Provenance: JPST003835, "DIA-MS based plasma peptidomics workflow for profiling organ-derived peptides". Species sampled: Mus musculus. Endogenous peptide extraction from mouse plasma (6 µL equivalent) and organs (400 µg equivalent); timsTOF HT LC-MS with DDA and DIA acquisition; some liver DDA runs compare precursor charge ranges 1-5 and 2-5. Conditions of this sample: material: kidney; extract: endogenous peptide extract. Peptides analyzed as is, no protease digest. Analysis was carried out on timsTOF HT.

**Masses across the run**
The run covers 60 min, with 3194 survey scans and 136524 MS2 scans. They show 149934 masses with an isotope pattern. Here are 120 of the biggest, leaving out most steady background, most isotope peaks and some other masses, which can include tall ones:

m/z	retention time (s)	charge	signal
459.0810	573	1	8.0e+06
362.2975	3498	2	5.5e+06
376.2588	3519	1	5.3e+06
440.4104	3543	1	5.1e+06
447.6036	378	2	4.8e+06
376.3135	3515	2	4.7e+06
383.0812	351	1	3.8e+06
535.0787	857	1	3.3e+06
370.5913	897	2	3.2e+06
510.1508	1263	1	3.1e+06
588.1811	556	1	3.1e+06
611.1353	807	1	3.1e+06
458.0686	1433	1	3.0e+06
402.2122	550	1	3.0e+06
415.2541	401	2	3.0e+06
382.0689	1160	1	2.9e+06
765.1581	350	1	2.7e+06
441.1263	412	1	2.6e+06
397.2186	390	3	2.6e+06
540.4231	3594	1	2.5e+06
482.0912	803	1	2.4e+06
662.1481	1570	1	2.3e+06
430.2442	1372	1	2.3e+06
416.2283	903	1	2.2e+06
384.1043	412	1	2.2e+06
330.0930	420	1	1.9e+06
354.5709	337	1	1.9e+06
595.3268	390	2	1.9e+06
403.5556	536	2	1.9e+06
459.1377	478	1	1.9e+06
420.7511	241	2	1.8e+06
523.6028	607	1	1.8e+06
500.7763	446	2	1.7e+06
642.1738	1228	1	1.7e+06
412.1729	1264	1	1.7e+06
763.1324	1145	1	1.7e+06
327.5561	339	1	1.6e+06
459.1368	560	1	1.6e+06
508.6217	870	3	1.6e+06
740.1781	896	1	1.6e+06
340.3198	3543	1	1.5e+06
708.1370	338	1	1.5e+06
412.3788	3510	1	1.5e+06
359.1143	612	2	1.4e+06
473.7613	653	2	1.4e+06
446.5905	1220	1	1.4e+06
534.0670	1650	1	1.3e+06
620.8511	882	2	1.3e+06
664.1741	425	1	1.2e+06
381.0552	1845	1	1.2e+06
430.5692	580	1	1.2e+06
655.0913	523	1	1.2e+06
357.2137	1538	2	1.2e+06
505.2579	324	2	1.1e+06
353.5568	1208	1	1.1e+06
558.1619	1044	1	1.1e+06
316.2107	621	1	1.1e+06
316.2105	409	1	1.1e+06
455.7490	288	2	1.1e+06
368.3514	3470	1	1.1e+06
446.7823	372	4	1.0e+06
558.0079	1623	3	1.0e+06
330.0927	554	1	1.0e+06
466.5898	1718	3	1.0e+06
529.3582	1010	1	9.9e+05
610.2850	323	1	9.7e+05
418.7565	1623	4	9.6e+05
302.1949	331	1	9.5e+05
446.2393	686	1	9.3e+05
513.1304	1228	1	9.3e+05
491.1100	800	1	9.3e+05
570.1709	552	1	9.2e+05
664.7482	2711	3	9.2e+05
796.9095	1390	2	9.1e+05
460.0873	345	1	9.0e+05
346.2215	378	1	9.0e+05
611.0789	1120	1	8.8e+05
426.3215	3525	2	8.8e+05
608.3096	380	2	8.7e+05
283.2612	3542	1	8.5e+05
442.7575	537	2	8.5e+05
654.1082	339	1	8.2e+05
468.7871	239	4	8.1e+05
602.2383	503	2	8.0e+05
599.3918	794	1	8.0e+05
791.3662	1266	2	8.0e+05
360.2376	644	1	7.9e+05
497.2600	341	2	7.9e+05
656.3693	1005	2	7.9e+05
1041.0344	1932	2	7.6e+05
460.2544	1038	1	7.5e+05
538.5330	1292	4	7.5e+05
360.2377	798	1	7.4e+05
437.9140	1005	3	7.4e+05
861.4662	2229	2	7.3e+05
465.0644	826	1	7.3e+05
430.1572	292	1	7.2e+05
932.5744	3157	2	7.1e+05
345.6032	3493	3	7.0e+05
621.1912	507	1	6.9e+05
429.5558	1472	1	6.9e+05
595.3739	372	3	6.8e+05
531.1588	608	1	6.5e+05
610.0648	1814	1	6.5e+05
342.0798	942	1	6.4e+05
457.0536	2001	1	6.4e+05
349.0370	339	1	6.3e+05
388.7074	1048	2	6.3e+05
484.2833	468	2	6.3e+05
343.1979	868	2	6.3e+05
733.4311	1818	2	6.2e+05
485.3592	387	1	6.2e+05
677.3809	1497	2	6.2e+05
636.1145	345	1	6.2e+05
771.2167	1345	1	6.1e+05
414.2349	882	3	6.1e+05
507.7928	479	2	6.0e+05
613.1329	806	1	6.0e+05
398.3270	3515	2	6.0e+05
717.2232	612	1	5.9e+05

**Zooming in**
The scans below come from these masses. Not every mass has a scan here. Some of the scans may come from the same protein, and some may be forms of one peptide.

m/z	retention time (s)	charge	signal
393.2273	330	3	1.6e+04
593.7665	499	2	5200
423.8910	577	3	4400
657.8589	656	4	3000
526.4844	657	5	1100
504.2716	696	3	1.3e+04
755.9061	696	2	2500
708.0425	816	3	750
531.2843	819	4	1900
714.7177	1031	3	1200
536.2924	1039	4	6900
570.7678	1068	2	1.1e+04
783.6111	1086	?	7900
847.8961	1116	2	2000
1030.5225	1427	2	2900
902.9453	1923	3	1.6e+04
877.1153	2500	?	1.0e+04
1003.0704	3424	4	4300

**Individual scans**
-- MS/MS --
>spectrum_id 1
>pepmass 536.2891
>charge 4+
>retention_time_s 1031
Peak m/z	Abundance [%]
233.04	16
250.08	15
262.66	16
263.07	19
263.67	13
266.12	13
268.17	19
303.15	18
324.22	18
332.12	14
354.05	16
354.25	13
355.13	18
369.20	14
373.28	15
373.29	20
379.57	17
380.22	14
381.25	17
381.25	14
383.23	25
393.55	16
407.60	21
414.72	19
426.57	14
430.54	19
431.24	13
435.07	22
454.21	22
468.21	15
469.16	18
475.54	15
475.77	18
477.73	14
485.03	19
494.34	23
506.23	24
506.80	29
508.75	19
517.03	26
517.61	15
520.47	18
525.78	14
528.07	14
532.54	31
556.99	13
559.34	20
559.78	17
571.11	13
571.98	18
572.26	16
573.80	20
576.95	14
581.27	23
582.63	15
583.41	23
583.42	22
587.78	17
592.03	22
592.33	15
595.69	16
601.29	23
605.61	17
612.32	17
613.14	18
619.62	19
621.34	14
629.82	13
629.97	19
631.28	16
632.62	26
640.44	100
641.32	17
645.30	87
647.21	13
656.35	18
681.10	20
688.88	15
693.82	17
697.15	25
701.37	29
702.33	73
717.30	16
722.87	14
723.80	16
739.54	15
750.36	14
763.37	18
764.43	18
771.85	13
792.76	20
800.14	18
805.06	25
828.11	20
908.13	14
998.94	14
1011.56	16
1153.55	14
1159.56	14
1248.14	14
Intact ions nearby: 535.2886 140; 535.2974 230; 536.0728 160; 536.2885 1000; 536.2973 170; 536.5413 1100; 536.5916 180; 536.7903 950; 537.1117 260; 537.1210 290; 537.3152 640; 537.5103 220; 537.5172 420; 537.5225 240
Interpretation: GAHIKHNEETGDNVGPLIIK [fairly confident]
What each peak is:
* 373.28 = y3 +IIK
* 583.41 = y5 +PL
* 640.44 = y6 +G
* 266.12 = b3 +GAH
* 508.75 = b9(2+)
* 587.78 = b11(2+) +TG
* 645.30 = b12(2+) +D
* 430.54 = b12(3+)
* 702.33 = b13(2+) +N
* 693.82 = b13-NH3(2+)
* 771.85 = b15-NH3(2+)
* 381.25 = int. GPLI

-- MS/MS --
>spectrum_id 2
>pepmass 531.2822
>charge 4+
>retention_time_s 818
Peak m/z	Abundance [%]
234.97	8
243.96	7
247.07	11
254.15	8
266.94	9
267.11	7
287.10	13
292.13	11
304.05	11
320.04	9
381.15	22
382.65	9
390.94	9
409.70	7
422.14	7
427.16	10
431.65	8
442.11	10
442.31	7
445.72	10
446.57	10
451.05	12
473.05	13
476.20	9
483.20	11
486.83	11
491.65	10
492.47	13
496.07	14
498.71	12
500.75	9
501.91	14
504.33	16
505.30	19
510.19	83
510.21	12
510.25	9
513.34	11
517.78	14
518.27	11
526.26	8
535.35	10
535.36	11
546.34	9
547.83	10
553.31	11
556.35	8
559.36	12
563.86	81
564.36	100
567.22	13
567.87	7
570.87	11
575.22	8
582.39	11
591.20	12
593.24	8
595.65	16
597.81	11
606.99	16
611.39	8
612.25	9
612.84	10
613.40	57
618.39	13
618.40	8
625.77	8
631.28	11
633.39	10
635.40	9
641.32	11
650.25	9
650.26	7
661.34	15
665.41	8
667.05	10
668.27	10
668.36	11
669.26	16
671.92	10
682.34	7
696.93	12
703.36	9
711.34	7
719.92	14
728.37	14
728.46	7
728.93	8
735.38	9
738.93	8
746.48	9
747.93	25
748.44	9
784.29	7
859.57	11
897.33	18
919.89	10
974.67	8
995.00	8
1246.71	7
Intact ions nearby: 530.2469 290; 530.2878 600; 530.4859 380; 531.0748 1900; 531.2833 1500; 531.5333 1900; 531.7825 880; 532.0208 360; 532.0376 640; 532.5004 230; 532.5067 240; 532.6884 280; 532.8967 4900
Interpretation: HNEETGDNVGPLIIKKKET [confident]
What each peak is:
* 505.30 = y4
* 633.39 = y5 +K
* 746.48 = y6 +I
* 859.57 = y7 +I
* 486.83 = y8(2+) +L
* 535.35 = y9(2+) +P
* 563.86 = y10(2+) +G
* 613.40 = y11(2+) +V
* 381.15 = b3 +HNE
* 510.19 = b4 +E
* 668.27 = b6 +TG
* 897.33 = b8 +DN
* 498.71 = b9(2+) +V
* 668.36 = b18(3+)
* 728.46 = y6-H2O
* 747.93 = y14-NH3(2+)
* 593.24 = b5-H2O
* 650.25 = b6-H2O
* 567.22 = b11-NH3(2+)
* 254.15 = int. VGP
* 564.36 = y10(2+) isotope

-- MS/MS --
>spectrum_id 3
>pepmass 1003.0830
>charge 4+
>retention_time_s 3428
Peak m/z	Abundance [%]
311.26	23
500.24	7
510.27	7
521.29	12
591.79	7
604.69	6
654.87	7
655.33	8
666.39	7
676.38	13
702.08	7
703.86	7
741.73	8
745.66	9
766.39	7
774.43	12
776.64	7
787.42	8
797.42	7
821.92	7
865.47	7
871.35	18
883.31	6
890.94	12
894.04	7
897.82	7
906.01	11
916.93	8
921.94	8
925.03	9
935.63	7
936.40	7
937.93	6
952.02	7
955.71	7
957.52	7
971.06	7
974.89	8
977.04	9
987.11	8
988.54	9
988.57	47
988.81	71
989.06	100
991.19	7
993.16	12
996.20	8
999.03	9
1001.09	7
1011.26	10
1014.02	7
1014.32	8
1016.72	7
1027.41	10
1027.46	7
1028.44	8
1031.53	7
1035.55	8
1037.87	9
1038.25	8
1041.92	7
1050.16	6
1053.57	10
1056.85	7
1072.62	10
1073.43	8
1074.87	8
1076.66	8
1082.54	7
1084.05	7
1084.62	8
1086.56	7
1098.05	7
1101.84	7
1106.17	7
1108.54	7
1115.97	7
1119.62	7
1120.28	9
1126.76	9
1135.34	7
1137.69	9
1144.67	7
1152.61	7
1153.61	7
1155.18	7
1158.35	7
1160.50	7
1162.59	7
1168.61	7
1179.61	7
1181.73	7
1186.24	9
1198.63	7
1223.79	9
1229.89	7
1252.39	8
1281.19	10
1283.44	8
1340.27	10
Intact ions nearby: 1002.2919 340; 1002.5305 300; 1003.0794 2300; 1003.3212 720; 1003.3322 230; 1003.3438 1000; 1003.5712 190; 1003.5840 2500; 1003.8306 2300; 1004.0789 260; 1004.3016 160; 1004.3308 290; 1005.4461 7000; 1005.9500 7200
Interpretation: no peptide assigned

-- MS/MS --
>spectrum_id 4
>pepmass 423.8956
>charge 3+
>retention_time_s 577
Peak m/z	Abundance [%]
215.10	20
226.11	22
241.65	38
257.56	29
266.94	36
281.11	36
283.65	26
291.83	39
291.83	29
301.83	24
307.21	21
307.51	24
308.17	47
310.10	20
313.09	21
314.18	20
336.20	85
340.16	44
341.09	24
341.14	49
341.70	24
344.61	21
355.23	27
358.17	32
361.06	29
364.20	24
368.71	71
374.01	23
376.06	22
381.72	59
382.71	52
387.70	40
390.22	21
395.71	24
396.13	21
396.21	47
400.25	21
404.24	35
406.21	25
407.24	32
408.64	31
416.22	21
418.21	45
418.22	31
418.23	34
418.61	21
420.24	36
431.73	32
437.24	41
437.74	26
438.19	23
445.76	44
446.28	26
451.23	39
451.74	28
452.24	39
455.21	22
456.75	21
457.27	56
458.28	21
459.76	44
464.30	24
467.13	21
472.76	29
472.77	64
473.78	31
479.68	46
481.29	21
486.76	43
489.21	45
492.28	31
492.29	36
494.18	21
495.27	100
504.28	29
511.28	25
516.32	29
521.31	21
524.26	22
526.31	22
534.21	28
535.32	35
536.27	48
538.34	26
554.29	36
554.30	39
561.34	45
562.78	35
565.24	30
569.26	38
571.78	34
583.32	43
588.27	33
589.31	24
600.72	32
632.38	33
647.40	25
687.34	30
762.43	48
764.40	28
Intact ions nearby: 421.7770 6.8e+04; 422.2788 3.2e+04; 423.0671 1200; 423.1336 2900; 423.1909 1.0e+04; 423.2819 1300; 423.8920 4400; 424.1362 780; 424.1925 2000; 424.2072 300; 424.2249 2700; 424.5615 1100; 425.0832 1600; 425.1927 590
Interpretation: KDNPKVVHAFD [leaning]
What each peak is:
* 281.11 = y2 +FD
* 489.21 = y4 +HA
* 588.27 = y5 +V
* 687.34 = y6 +V
* 456.75 = y8(2+) +PK
* 358.17 = b3 +KDN
* 455.21 = b4 +P
* 583.32 = b5 +K
* 341.70 = b6(2+) +V
* 459.76 = b8(2+) +VH
* 495.27 = b9(2+) +A
* 562.78 = y10-NH3(2+)
* 340.16 = b3-H2O
* 341.14 = b3-NH3
* 438.19 = b4-NH3
* 283.65 = b5-NH3(2+)
* 486.76 = b9-NH3(2+)
* 418.22 = prec-NH3(3+)

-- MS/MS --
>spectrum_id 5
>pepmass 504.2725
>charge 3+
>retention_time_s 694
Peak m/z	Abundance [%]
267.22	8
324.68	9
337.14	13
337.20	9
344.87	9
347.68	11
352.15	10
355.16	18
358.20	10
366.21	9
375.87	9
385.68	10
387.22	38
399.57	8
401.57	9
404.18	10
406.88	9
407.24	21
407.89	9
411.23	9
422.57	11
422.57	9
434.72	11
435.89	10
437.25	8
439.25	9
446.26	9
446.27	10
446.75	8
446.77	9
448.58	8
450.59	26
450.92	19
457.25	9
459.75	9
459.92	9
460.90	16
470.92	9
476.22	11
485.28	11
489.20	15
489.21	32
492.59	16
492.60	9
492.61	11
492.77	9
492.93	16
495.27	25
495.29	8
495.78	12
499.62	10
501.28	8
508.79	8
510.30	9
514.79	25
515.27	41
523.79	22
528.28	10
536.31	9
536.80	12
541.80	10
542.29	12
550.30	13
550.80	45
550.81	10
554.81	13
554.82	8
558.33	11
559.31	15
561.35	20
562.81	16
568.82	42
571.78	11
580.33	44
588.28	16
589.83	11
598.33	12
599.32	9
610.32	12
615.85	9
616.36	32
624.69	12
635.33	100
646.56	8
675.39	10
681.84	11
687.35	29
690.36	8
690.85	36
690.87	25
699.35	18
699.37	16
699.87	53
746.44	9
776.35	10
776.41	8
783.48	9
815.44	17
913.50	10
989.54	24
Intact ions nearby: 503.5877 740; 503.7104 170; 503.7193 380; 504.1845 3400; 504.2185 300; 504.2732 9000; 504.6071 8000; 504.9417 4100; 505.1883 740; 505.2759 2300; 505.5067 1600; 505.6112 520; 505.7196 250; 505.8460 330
Interpretation: IQKDNPKVVHAFD [confident]
What each peak is:
* 352.15 = y3 +AFD
* 489.21 = y4 +H
* 588.28 = y5 +V
* 687.35 = y6 +V
* 815.44 = y7 +K
* 635.33 = y11(2+)
* 699.35 = y12(2+) +Q
* 485.28 = b4
* 599.32 = b5 +N
* 580.33 = b10(2+)
* 615.85 = b11(2+) +A
* 690.36 = y12-H2O(2+)
* 690.85 = y12-NH3(2+)
* 407.24 = int. VVHA
* 561.35 = int. PKVVH

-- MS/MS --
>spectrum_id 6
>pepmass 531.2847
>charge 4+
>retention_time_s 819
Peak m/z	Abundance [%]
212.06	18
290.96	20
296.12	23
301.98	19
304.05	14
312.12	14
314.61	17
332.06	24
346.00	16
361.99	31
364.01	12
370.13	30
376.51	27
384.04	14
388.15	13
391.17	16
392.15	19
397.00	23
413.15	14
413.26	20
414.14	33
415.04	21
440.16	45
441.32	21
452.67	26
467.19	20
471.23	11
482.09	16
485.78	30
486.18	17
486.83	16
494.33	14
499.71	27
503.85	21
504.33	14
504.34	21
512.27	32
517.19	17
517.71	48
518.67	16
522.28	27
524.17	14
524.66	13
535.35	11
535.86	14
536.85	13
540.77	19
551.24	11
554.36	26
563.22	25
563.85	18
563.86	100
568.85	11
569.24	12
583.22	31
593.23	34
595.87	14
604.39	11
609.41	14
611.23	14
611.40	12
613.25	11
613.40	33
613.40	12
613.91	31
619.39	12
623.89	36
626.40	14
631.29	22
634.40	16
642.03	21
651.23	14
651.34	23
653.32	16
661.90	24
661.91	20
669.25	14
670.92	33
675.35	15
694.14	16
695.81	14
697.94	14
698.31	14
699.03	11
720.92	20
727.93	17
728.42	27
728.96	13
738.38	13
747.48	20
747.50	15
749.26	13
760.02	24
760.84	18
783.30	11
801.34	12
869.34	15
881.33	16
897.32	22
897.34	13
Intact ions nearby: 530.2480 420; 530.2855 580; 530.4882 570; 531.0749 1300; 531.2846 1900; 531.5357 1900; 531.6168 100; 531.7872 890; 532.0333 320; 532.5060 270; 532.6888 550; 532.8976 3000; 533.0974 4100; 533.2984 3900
Same precursor as scan 2 and at about the same time. Recurring here: scan 2's b8, y8(2+), y9(2+), y10(2+) and y11(2+).
Interpretation: HNEETGDNVGPLIIKKKET [fairly confident]
What each peak is:
* 486.83 = y8(2+)
* 535.35 = y9(2+) +P
* 563.86 = y10(2+) +G
* 613.40 = y11(2+) +V
* 727.93 = y13(2+) +DN
* 611.23 = b5
* 783.30 = b7 +GD
* 392.15 = b7(2+)
* 897.34 = b8 +N
* 604.39 = y11-H2O(2+)
* 661.91 = y12-NH3(2+)
* 593.23 = b5-H2O
* 651.23 = b6-NH3
* 440.16 = b8-H2O(2+)
* 869.34 = a8

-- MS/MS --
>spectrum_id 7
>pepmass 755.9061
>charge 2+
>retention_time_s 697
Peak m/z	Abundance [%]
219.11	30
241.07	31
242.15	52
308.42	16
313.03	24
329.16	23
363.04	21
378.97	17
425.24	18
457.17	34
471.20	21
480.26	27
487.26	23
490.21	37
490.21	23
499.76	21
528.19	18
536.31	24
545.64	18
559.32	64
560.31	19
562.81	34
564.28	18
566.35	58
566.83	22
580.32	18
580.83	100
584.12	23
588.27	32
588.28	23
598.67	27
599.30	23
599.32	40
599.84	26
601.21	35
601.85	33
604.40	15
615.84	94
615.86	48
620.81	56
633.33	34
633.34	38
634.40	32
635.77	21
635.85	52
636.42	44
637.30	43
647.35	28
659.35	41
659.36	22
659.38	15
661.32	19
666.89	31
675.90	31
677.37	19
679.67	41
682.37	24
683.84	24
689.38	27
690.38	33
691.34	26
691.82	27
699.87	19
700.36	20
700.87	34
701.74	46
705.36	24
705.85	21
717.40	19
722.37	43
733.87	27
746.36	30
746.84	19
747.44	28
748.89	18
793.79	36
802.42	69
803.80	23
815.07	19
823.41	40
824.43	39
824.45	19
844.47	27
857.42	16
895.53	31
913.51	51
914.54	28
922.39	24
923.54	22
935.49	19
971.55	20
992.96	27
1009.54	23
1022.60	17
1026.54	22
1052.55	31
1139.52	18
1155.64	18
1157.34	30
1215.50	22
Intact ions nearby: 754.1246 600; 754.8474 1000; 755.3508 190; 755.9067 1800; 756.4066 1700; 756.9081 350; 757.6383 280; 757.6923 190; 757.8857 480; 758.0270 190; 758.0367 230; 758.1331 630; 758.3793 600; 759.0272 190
Same neutral mass as scan 5, in a different charge state and at about the same time. The peaks in common include that scan's b5, b11(2+) and y5.
Interpretation: IQKDNPKVVHAFD [fairly confident]
What each peak is:
* 588.28 = y5
* 1026.54 = y9
* 242.15 = b2 +IQ
* 599.32 = b5 +KDN
* 824.45 = b7 +PK
* 923.54 = b8 +V
* 1022.60 = b9 +V
* 615.86 = b11(2+) +HA
* 689.38 = b12(2+) +F
* 471.20 = y4-H2O

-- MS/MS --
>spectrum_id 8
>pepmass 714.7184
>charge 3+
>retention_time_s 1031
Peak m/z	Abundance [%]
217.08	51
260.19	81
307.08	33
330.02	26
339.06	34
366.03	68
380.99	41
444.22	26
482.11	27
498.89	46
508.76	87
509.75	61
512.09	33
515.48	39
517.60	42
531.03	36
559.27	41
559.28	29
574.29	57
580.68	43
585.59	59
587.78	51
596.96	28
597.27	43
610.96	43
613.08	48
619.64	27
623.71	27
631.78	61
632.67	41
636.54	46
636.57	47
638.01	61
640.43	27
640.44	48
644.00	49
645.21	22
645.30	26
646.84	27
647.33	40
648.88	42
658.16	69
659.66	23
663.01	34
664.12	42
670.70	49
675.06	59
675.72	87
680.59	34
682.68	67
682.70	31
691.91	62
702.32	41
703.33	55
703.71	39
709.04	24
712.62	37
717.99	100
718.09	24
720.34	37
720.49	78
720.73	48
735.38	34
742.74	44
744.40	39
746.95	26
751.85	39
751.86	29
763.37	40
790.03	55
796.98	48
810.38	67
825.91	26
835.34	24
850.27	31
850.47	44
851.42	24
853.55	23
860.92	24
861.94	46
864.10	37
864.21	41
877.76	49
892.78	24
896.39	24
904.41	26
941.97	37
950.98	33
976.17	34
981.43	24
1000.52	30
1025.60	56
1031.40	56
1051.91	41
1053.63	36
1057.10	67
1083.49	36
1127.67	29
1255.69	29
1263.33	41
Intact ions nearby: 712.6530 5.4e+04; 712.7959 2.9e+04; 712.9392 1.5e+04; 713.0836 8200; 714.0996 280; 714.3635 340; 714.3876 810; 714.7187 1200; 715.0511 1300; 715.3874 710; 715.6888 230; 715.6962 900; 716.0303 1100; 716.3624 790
The same neutral mass as scan 1, at another charge and at about the same time. The peaks in common include scan 1's b9(2+), b11(2+), b12(2+), b13(2+) and y6.
Interpretation: GAHIKHNEETGDNVGPLIIK [fairly confident]
What each peak is:
* 260.19 = y2 +IK
* 640.44 = y6
* 853.55 = y8 +NV
* 1025.60 = y10 +GD
* 1255.69 = y12 +ET
* 508.76 = b9(2+)
* 559.27 = b10(2+) +T
* 587.78 = b11(2+) +G
* 645.30 = b12(2+) +D
* 702.32 = b13(2+) +N
* 751.85 = b14(2+) +V
* 941.97 = b18(2+)
* 709.04 = prec-NH3(3+)

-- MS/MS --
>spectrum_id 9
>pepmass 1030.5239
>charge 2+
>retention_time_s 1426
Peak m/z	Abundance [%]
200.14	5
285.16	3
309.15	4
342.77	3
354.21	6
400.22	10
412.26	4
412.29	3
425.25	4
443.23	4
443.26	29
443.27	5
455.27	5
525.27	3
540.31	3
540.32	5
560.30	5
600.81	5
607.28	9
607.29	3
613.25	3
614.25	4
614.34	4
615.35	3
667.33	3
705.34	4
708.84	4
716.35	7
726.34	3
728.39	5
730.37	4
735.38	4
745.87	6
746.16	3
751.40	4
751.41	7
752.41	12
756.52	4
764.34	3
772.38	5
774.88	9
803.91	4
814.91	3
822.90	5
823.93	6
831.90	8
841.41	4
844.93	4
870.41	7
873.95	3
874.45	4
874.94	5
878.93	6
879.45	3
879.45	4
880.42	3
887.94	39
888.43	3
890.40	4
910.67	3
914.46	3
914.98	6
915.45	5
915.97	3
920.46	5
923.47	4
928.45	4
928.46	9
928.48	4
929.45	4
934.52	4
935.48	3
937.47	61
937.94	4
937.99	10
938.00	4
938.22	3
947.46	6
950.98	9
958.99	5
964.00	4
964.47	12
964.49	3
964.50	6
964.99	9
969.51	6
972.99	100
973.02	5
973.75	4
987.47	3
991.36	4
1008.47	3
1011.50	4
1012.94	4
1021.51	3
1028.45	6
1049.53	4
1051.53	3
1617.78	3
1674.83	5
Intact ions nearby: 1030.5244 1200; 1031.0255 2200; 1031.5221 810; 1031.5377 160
Interpretation: AKAATPPNPSNPADSAGNLVAP [confident]
What each peak is:
* 728.39 = y8
* 914.46 = y10 +AD
* 1011.50 = y11 +P
* 1617.78 = y17
* 200.14 = b2 +AK
* 443.26 = b5 +AAT
* 540.31 = b6 +P
* 751.41 = b8 +PN
* 935.48 = b10 +PS
* 1049.53 = b11 +N
* 525.27 = b11(2+)
* 745.87 = b16(2+)
* 887.94 = b19(2+) +GNL
* 937.47 = b20(2+) +V
* 972.99 = b21(2+) +A
* 425.25 = b5-H2O
* 600.81 = b13-NH3(2+)
* 878.93 = b19-H2O(2+)
* 928.46 = b20-H2O(2+)
* 964.47 = b21-NH3(2+)
* 1021.51 = prec-H2O(2+)
* 285.16 = int. GNL
* 309.15 = int. PPN
* 607.28 = int. PPNPSN

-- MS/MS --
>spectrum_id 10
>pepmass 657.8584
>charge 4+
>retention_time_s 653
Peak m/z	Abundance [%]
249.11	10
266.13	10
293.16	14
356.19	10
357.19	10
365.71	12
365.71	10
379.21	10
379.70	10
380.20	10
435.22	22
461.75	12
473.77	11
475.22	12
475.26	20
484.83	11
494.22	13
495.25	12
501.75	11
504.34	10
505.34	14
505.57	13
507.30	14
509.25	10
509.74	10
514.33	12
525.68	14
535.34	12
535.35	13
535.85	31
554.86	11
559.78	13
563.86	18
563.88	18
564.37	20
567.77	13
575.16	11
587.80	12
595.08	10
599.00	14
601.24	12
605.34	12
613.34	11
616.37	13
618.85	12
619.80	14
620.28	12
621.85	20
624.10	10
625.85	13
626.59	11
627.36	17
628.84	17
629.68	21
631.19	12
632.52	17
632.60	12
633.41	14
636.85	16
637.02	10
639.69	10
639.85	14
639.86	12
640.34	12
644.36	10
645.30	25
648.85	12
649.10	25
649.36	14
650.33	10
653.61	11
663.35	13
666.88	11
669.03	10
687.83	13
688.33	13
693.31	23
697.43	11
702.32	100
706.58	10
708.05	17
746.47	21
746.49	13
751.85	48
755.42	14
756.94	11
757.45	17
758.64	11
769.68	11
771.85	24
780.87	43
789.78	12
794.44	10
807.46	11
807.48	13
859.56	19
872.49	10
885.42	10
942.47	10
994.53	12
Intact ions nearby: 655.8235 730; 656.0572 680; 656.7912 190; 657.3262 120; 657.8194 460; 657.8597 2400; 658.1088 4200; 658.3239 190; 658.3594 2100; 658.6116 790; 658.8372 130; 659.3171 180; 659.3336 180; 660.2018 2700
Compared with scan 8, the neutral mass is about 486.27 Da heavier. The peaks in common include scan 8's b12(2+), b13(2+) and b14(2+). Shifted by that mass: that scan's y2 to 746.47 (y6 here).
Interpretation: GAHIKHNEETGDNVGPLIIKKKET [fairly confident]
What each peak is:
* 746.47 = y6
* 859.56 = y7 +I
* 535.35 = y9(2+) +PL
* 563.86 = y10(2+) +G
* 708.05 = y19(3+)
* 625.85 = y22(4+) +HIK
* 266.13 = b3 +GAH
* 379.21 = b4 +I
* 507.30 = b5 +K
* 644.36 = b6 +H
* 379.70 = b7(2+) +N
* 645.30 = b12(2+)
* 702.32 = b13(2+) +N
* 751.85 = b14(2+) +V
* 885.42 = b17(2+) +GPL
* 616.37 = y5-NH3
* 554.86 = y10-H2O(2+)
* 435.22 = b8-H2O(2+)
* 693.31 = b13-H2O(2+)
* 771.85 = b15-NH3(2+)
* 653.61 = prec-NH3(4+)
* 509.25 = int. KHNE
* 514.33 = int. KKKE

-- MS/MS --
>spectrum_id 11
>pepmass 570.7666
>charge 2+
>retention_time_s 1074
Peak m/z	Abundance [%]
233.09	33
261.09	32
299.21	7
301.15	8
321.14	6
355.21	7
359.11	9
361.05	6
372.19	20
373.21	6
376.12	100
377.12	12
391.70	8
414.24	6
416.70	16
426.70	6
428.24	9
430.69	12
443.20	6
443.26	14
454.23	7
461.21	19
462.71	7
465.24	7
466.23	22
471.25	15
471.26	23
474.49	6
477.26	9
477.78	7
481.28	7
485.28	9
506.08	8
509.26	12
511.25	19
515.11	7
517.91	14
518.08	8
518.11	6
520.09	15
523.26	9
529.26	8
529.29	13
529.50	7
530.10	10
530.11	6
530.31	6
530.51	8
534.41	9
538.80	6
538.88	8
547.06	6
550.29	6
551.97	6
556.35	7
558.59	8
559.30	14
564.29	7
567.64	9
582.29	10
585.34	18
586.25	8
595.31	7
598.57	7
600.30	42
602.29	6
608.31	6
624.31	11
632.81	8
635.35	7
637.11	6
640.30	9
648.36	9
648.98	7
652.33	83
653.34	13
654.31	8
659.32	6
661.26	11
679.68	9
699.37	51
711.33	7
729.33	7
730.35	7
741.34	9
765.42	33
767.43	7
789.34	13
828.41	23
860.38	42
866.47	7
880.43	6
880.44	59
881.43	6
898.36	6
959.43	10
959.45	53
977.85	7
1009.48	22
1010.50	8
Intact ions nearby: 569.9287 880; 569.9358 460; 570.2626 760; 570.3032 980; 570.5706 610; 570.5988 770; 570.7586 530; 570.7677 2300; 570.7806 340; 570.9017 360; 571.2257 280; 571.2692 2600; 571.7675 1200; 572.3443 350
Interpretation: MEDLGDKAVY [confident]
What each peak is:
* 595.31 = y5
* 652.33 = y6 +G
* 765.42 = y7 +L
* 880.44 = y8 +D
* 1009.48 = y9 +E
* 261.09 = b2 +ME
* 376.12 = b3 +D
* 661.26 = b6 +LGD
* 789.34 = b7 +K
* 860.38 = b8 +A
* 430.69 = b8(2+)
* 959.45 = b9 +V
* 233.09 = a2
* 299.21 = int. KAV
* 301.15 = int. GDK
* 372.19 = int. GDKA
* 414.24 = int. LGDK

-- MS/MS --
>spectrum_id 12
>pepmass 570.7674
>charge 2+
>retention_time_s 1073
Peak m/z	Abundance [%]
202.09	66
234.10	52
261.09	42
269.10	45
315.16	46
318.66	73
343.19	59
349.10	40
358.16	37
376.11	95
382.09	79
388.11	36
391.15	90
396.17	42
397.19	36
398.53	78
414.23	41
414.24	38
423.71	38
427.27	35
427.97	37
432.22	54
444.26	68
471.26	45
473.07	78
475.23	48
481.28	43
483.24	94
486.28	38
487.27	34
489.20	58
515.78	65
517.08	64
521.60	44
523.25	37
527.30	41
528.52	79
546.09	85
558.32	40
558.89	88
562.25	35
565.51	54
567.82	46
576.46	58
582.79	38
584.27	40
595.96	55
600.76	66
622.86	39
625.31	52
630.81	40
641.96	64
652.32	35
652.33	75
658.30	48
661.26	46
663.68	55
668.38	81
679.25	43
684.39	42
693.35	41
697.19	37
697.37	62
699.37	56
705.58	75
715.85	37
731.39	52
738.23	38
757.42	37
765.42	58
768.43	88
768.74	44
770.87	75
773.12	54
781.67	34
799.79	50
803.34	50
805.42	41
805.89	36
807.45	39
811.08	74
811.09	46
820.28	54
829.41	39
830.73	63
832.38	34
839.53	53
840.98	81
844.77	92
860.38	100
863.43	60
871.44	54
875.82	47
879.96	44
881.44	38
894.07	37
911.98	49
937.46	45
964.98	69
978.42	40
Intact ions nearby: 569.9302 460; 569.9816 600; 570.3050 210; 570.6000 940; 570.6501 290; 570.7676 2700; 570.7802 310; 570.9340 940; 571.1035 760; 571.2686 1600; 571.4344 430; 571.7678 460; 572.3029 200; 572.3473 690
Same precursor as scan 11 and at about the same time. Recurring here: that scan's b2, b3, b6, b8, y6 and y7.
Interpretation: MEDLGDKAVY [fairly confident]
What each peak is:
* 652.33 = y6
* 765.42 = y7 +L
* 261.09 = b2 +ME
* 376.11 = b3 +D
* 489.20 = b4 +L
* 661.26 = b6 +GD
* 860.38 = b8 +KA
* 832.38 = a8
* 562.25 = prec-NH3(2+)

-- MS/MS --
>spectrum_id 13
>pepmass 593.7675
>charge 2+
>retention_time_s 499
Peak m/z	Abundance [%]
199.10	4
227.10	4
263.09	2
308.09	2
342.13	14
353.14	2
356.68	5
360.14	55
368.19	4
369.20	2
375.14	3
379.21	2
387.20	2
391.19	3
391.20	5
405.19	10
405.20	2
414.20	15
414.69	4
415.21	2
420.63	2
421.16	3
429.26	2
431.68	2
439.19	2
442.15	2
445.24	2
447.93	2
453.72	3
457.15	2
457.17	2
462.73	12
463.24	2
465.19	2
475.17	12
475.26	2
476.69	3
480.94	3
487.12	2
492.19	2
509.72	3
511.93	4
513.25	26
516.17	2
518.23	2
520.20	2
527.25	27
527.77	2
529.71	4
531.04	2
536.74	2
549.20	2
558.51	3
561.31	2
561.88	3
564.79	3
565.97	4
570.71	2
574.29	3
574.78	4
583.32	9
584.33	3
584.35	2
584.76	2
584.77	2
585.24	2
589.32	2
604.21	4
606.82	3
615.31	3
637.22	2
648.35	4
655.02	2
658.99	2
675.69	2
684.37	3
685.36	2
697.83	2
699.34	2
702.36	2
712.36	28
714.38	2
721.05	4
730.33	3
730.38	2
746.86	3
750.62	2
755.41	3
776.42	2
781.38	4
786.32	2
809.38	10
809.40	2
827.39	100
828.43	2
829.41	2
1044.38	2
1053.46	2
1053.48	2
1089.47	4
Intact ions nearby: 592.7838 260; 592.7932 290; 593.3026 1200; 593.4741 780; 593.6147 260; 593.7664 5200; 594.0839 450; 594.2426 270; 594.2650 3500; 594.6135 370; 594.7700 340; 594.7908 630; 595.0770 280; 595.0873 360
Interpretation: PSREIEDPED [fairly confident]
What each peak is:
* 360.14 = y3 +PED
* 475.17 = y4 +D
* 604.21 = y5 +E
* 1089.47 = y9
* 583.32 = b5
* 712.36 = b6 +E
* 356.68 = b6(2+)
* 827.39 = b7 +D
* 414.20 = b7(2+)
* 462.73 = b8(2+) +P
* 1053.48 = b9 +E
* 527.25 = b9(2+)
* 342.13 = y3-H2O
* 457.15 = y4-H2O
* 809.38 = b7-H2O
* 405.19 = b7-H2O(2+)
* 453.72 = b8-H2O(2+)
* 684.37 = a6
* 584.76 = prec-H2O(2+)
* 227.10 = int. PE

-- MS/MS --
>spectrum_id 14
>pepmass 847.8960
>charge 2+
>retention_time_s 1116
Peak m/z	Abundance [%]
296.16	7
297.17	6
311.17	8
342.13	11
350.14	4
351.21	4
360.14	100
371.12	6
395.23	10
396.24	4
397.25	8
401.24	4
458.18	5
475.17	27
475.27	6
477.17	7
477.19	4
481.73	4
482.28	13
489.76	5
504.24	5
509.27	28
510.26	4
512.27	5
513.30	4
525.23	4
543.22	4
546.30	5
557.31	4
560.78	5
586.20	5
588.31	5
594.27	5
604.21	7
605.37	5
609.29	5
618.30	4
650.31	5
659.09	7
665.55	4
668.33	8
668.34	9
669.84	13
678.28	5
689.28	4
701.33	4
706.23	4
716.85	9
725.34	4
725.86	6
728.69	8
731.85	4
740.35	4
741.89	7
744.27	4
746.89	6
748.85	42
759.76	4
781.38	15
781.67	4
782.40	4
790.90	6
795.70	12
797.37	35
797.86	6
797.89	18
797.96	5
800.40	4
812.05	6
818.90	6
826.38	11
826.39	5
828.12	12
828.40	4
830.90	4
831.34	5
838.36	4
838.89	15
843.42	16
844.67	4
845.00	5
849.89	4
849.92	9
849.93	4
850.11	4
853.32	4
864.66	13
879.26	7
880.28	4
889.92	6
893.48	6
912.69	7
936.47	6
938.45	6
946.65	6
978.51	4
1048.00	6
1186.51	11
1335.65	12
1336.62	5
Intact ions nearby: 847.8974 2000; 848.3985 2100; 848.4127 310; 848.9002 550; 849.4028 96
Relative to scan 13, the neutral mass is about 508.26 Da heavier. Recurring here: scan 13's y3, y4 and y5. Moved by the same mass, divided by the ion's charge: that scan's b7 to 1335.65 (b12 here), b7(2+) to 668.33 (b12(2+) here), b8(2+) to 716.85 (b13(2+) here), b9(2+) to 781.38 (b14(2+) here).
Interpretation: TPPVNPSREIEDPED [confident]
What each peak is:
* 360.14 = y3 +PED
* 475.17 = y4 +D
* 604.21 = y5 +E
* 1186.51 = y10
* 748.85 = y13(2+) +PVN
* 797.37 = y14(2+) +P
* 296.16 = b3 +TPP
* 395.23 = b4 +V
* 509.27 = b5 +N
* 978.51 = b9
* 489.76 = b9(2+)
* 546.30 = b10(2+) +I
* 1335.65 = b12 +ED
* 668.33 = b12(2+)
* 716.85 = b13(2+) +P
* 781.38 = b14(2+) +E
* 342.13 = y3-H2O
* 586.20 = y5-H2O
* 740.35 = y13-NH3(2+)
* 588.31 = b6-H2O
* 838.89 = prec-H2O(2+)
* 311.17 = int. PVN

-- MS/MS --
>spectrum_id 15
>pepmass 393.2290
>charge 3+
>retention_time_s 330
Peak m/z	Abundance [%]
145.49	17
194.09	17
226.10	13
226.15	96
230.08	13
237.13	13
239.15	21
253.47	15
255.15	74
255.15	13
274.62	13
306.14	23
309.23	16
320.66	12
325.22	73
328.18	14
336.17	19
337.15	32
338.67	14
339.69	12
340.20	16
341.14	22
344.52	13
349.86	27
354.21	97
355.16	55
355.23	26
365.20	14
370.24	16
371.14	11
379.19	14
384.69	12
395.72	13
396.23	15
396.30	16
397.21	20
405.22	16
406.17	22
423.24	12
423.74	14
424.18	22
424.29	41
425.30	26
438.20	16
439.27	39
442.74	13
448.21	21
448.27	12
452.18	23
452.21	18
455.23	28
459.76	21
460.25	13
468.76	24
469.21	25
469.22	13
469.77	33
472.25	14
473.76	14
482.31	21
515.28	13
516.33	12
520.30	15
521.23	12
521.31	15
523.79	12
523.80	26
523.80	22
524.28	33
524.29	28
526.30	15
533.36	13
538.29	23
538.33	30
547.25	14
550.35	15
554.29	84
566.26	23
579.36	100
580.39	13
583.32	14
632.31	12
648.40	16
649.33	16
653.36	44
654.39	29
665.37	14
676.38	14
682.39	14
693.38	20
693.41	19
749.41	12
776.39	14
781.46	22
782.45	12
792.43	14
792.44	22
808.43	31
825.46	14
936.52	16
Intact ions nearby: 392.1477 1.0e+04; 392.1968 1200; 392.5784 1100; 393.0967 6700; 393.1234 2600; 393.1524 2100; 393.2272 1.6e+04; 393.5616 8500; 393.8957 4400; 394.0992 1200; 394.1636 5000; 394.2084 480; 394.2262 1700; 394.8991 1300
Against scan 5, this peptide measures about 333.13 Da lighter. Shifted by that mass, divided by the ion's charge: scan 5's y5 to 255.15 (y2 here), y6 to 354.21 (y3 here), y7 to 482.31 (y4 here), y11(2+) to 468.76 (y8(2+) here).
Interpretation: IQKDNPKVVH [confident]
What each peak is:
* 255.15 = y2 +VH
* 354.21 = y3 +V
* 482.31 = y4 +K
* 579.36 = y5 +P
* 693.41 = y6 +N
* 808.43 = y7 +D
* 936.52 = y8 +K
* 468.76 = y8(2+)
* 370.24 = b3 +IQK
* 676.38 = y6-NH3
* 459.76 = y8-H2O(2+)
* 460.25 = y8-NH3(2+)
* 523.79 = y9-H2O(2+)
* 524.28 = y9-NH3(2+)
* 325.22 = int. PKV
* 340.20 = int. NPK
* 424.29 = int. PKVV
* 439.27 = int. NPKV
* 455.23 = int. KDNP

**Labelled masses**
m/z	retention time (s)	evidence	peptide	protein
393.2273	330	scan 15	IQKDNPKVVH	Cisd1
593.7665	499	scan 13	PSREIEDPED	Canx
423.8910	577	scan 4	KDNPKVVHAFD (uncertain)	Cisd1, if the peptide is right
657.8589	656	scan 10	GAHIKHNEETGDNVGPLIIKKKET	Cisd1
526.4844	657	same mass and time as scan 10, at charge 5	GAHIKHNEETGDNVGPLIIKKKET	Cisd1
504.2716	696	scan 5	IQKDNPKVVHAFD	Cisd1
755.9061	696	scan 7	IQKDNPKVVHAFD	Cisd1
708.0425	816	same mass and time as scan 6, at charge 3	HNEETGDNVGPLIIKKKET	Cisd1
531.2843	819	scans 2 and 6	HNEETGDNVGPLIIKKKET	Cisd1
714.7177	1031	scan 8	GAHIKHNEETGDNVGPLIIK	Cisd1
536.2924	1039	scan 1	GAHIKHNEETGDNVGPLIIK	Cisd1
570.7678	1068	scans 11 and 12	MEDLGDKAVY	Cisd1
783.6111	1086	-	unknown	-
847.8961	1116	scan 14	TPPVNPSREIEDPED	Canx
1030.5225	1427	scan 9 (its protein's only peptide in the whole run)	AKAATPPNPSNPADSAGNLVAP	Bag3 (rests on one peptide)
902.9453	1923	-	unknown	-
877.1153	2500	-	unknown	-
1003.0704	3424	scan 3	unknown	-

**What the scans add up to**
- Scans 1, 2, 5, 6, 7, 8, 10, 11, 12 and 15: 6 peptides of CDGSH iron-sulfur domain-containing protein 1 (Cisd1, Q91WS0). These scans cover residues 49-71 and 85-108 of its 108 residues. Scan 4 may belong here too.
- Scans 13 and 14: 2 peptides of Calnexin (Canx, P35564). These scans cover residues 268-282 of its 591 residues.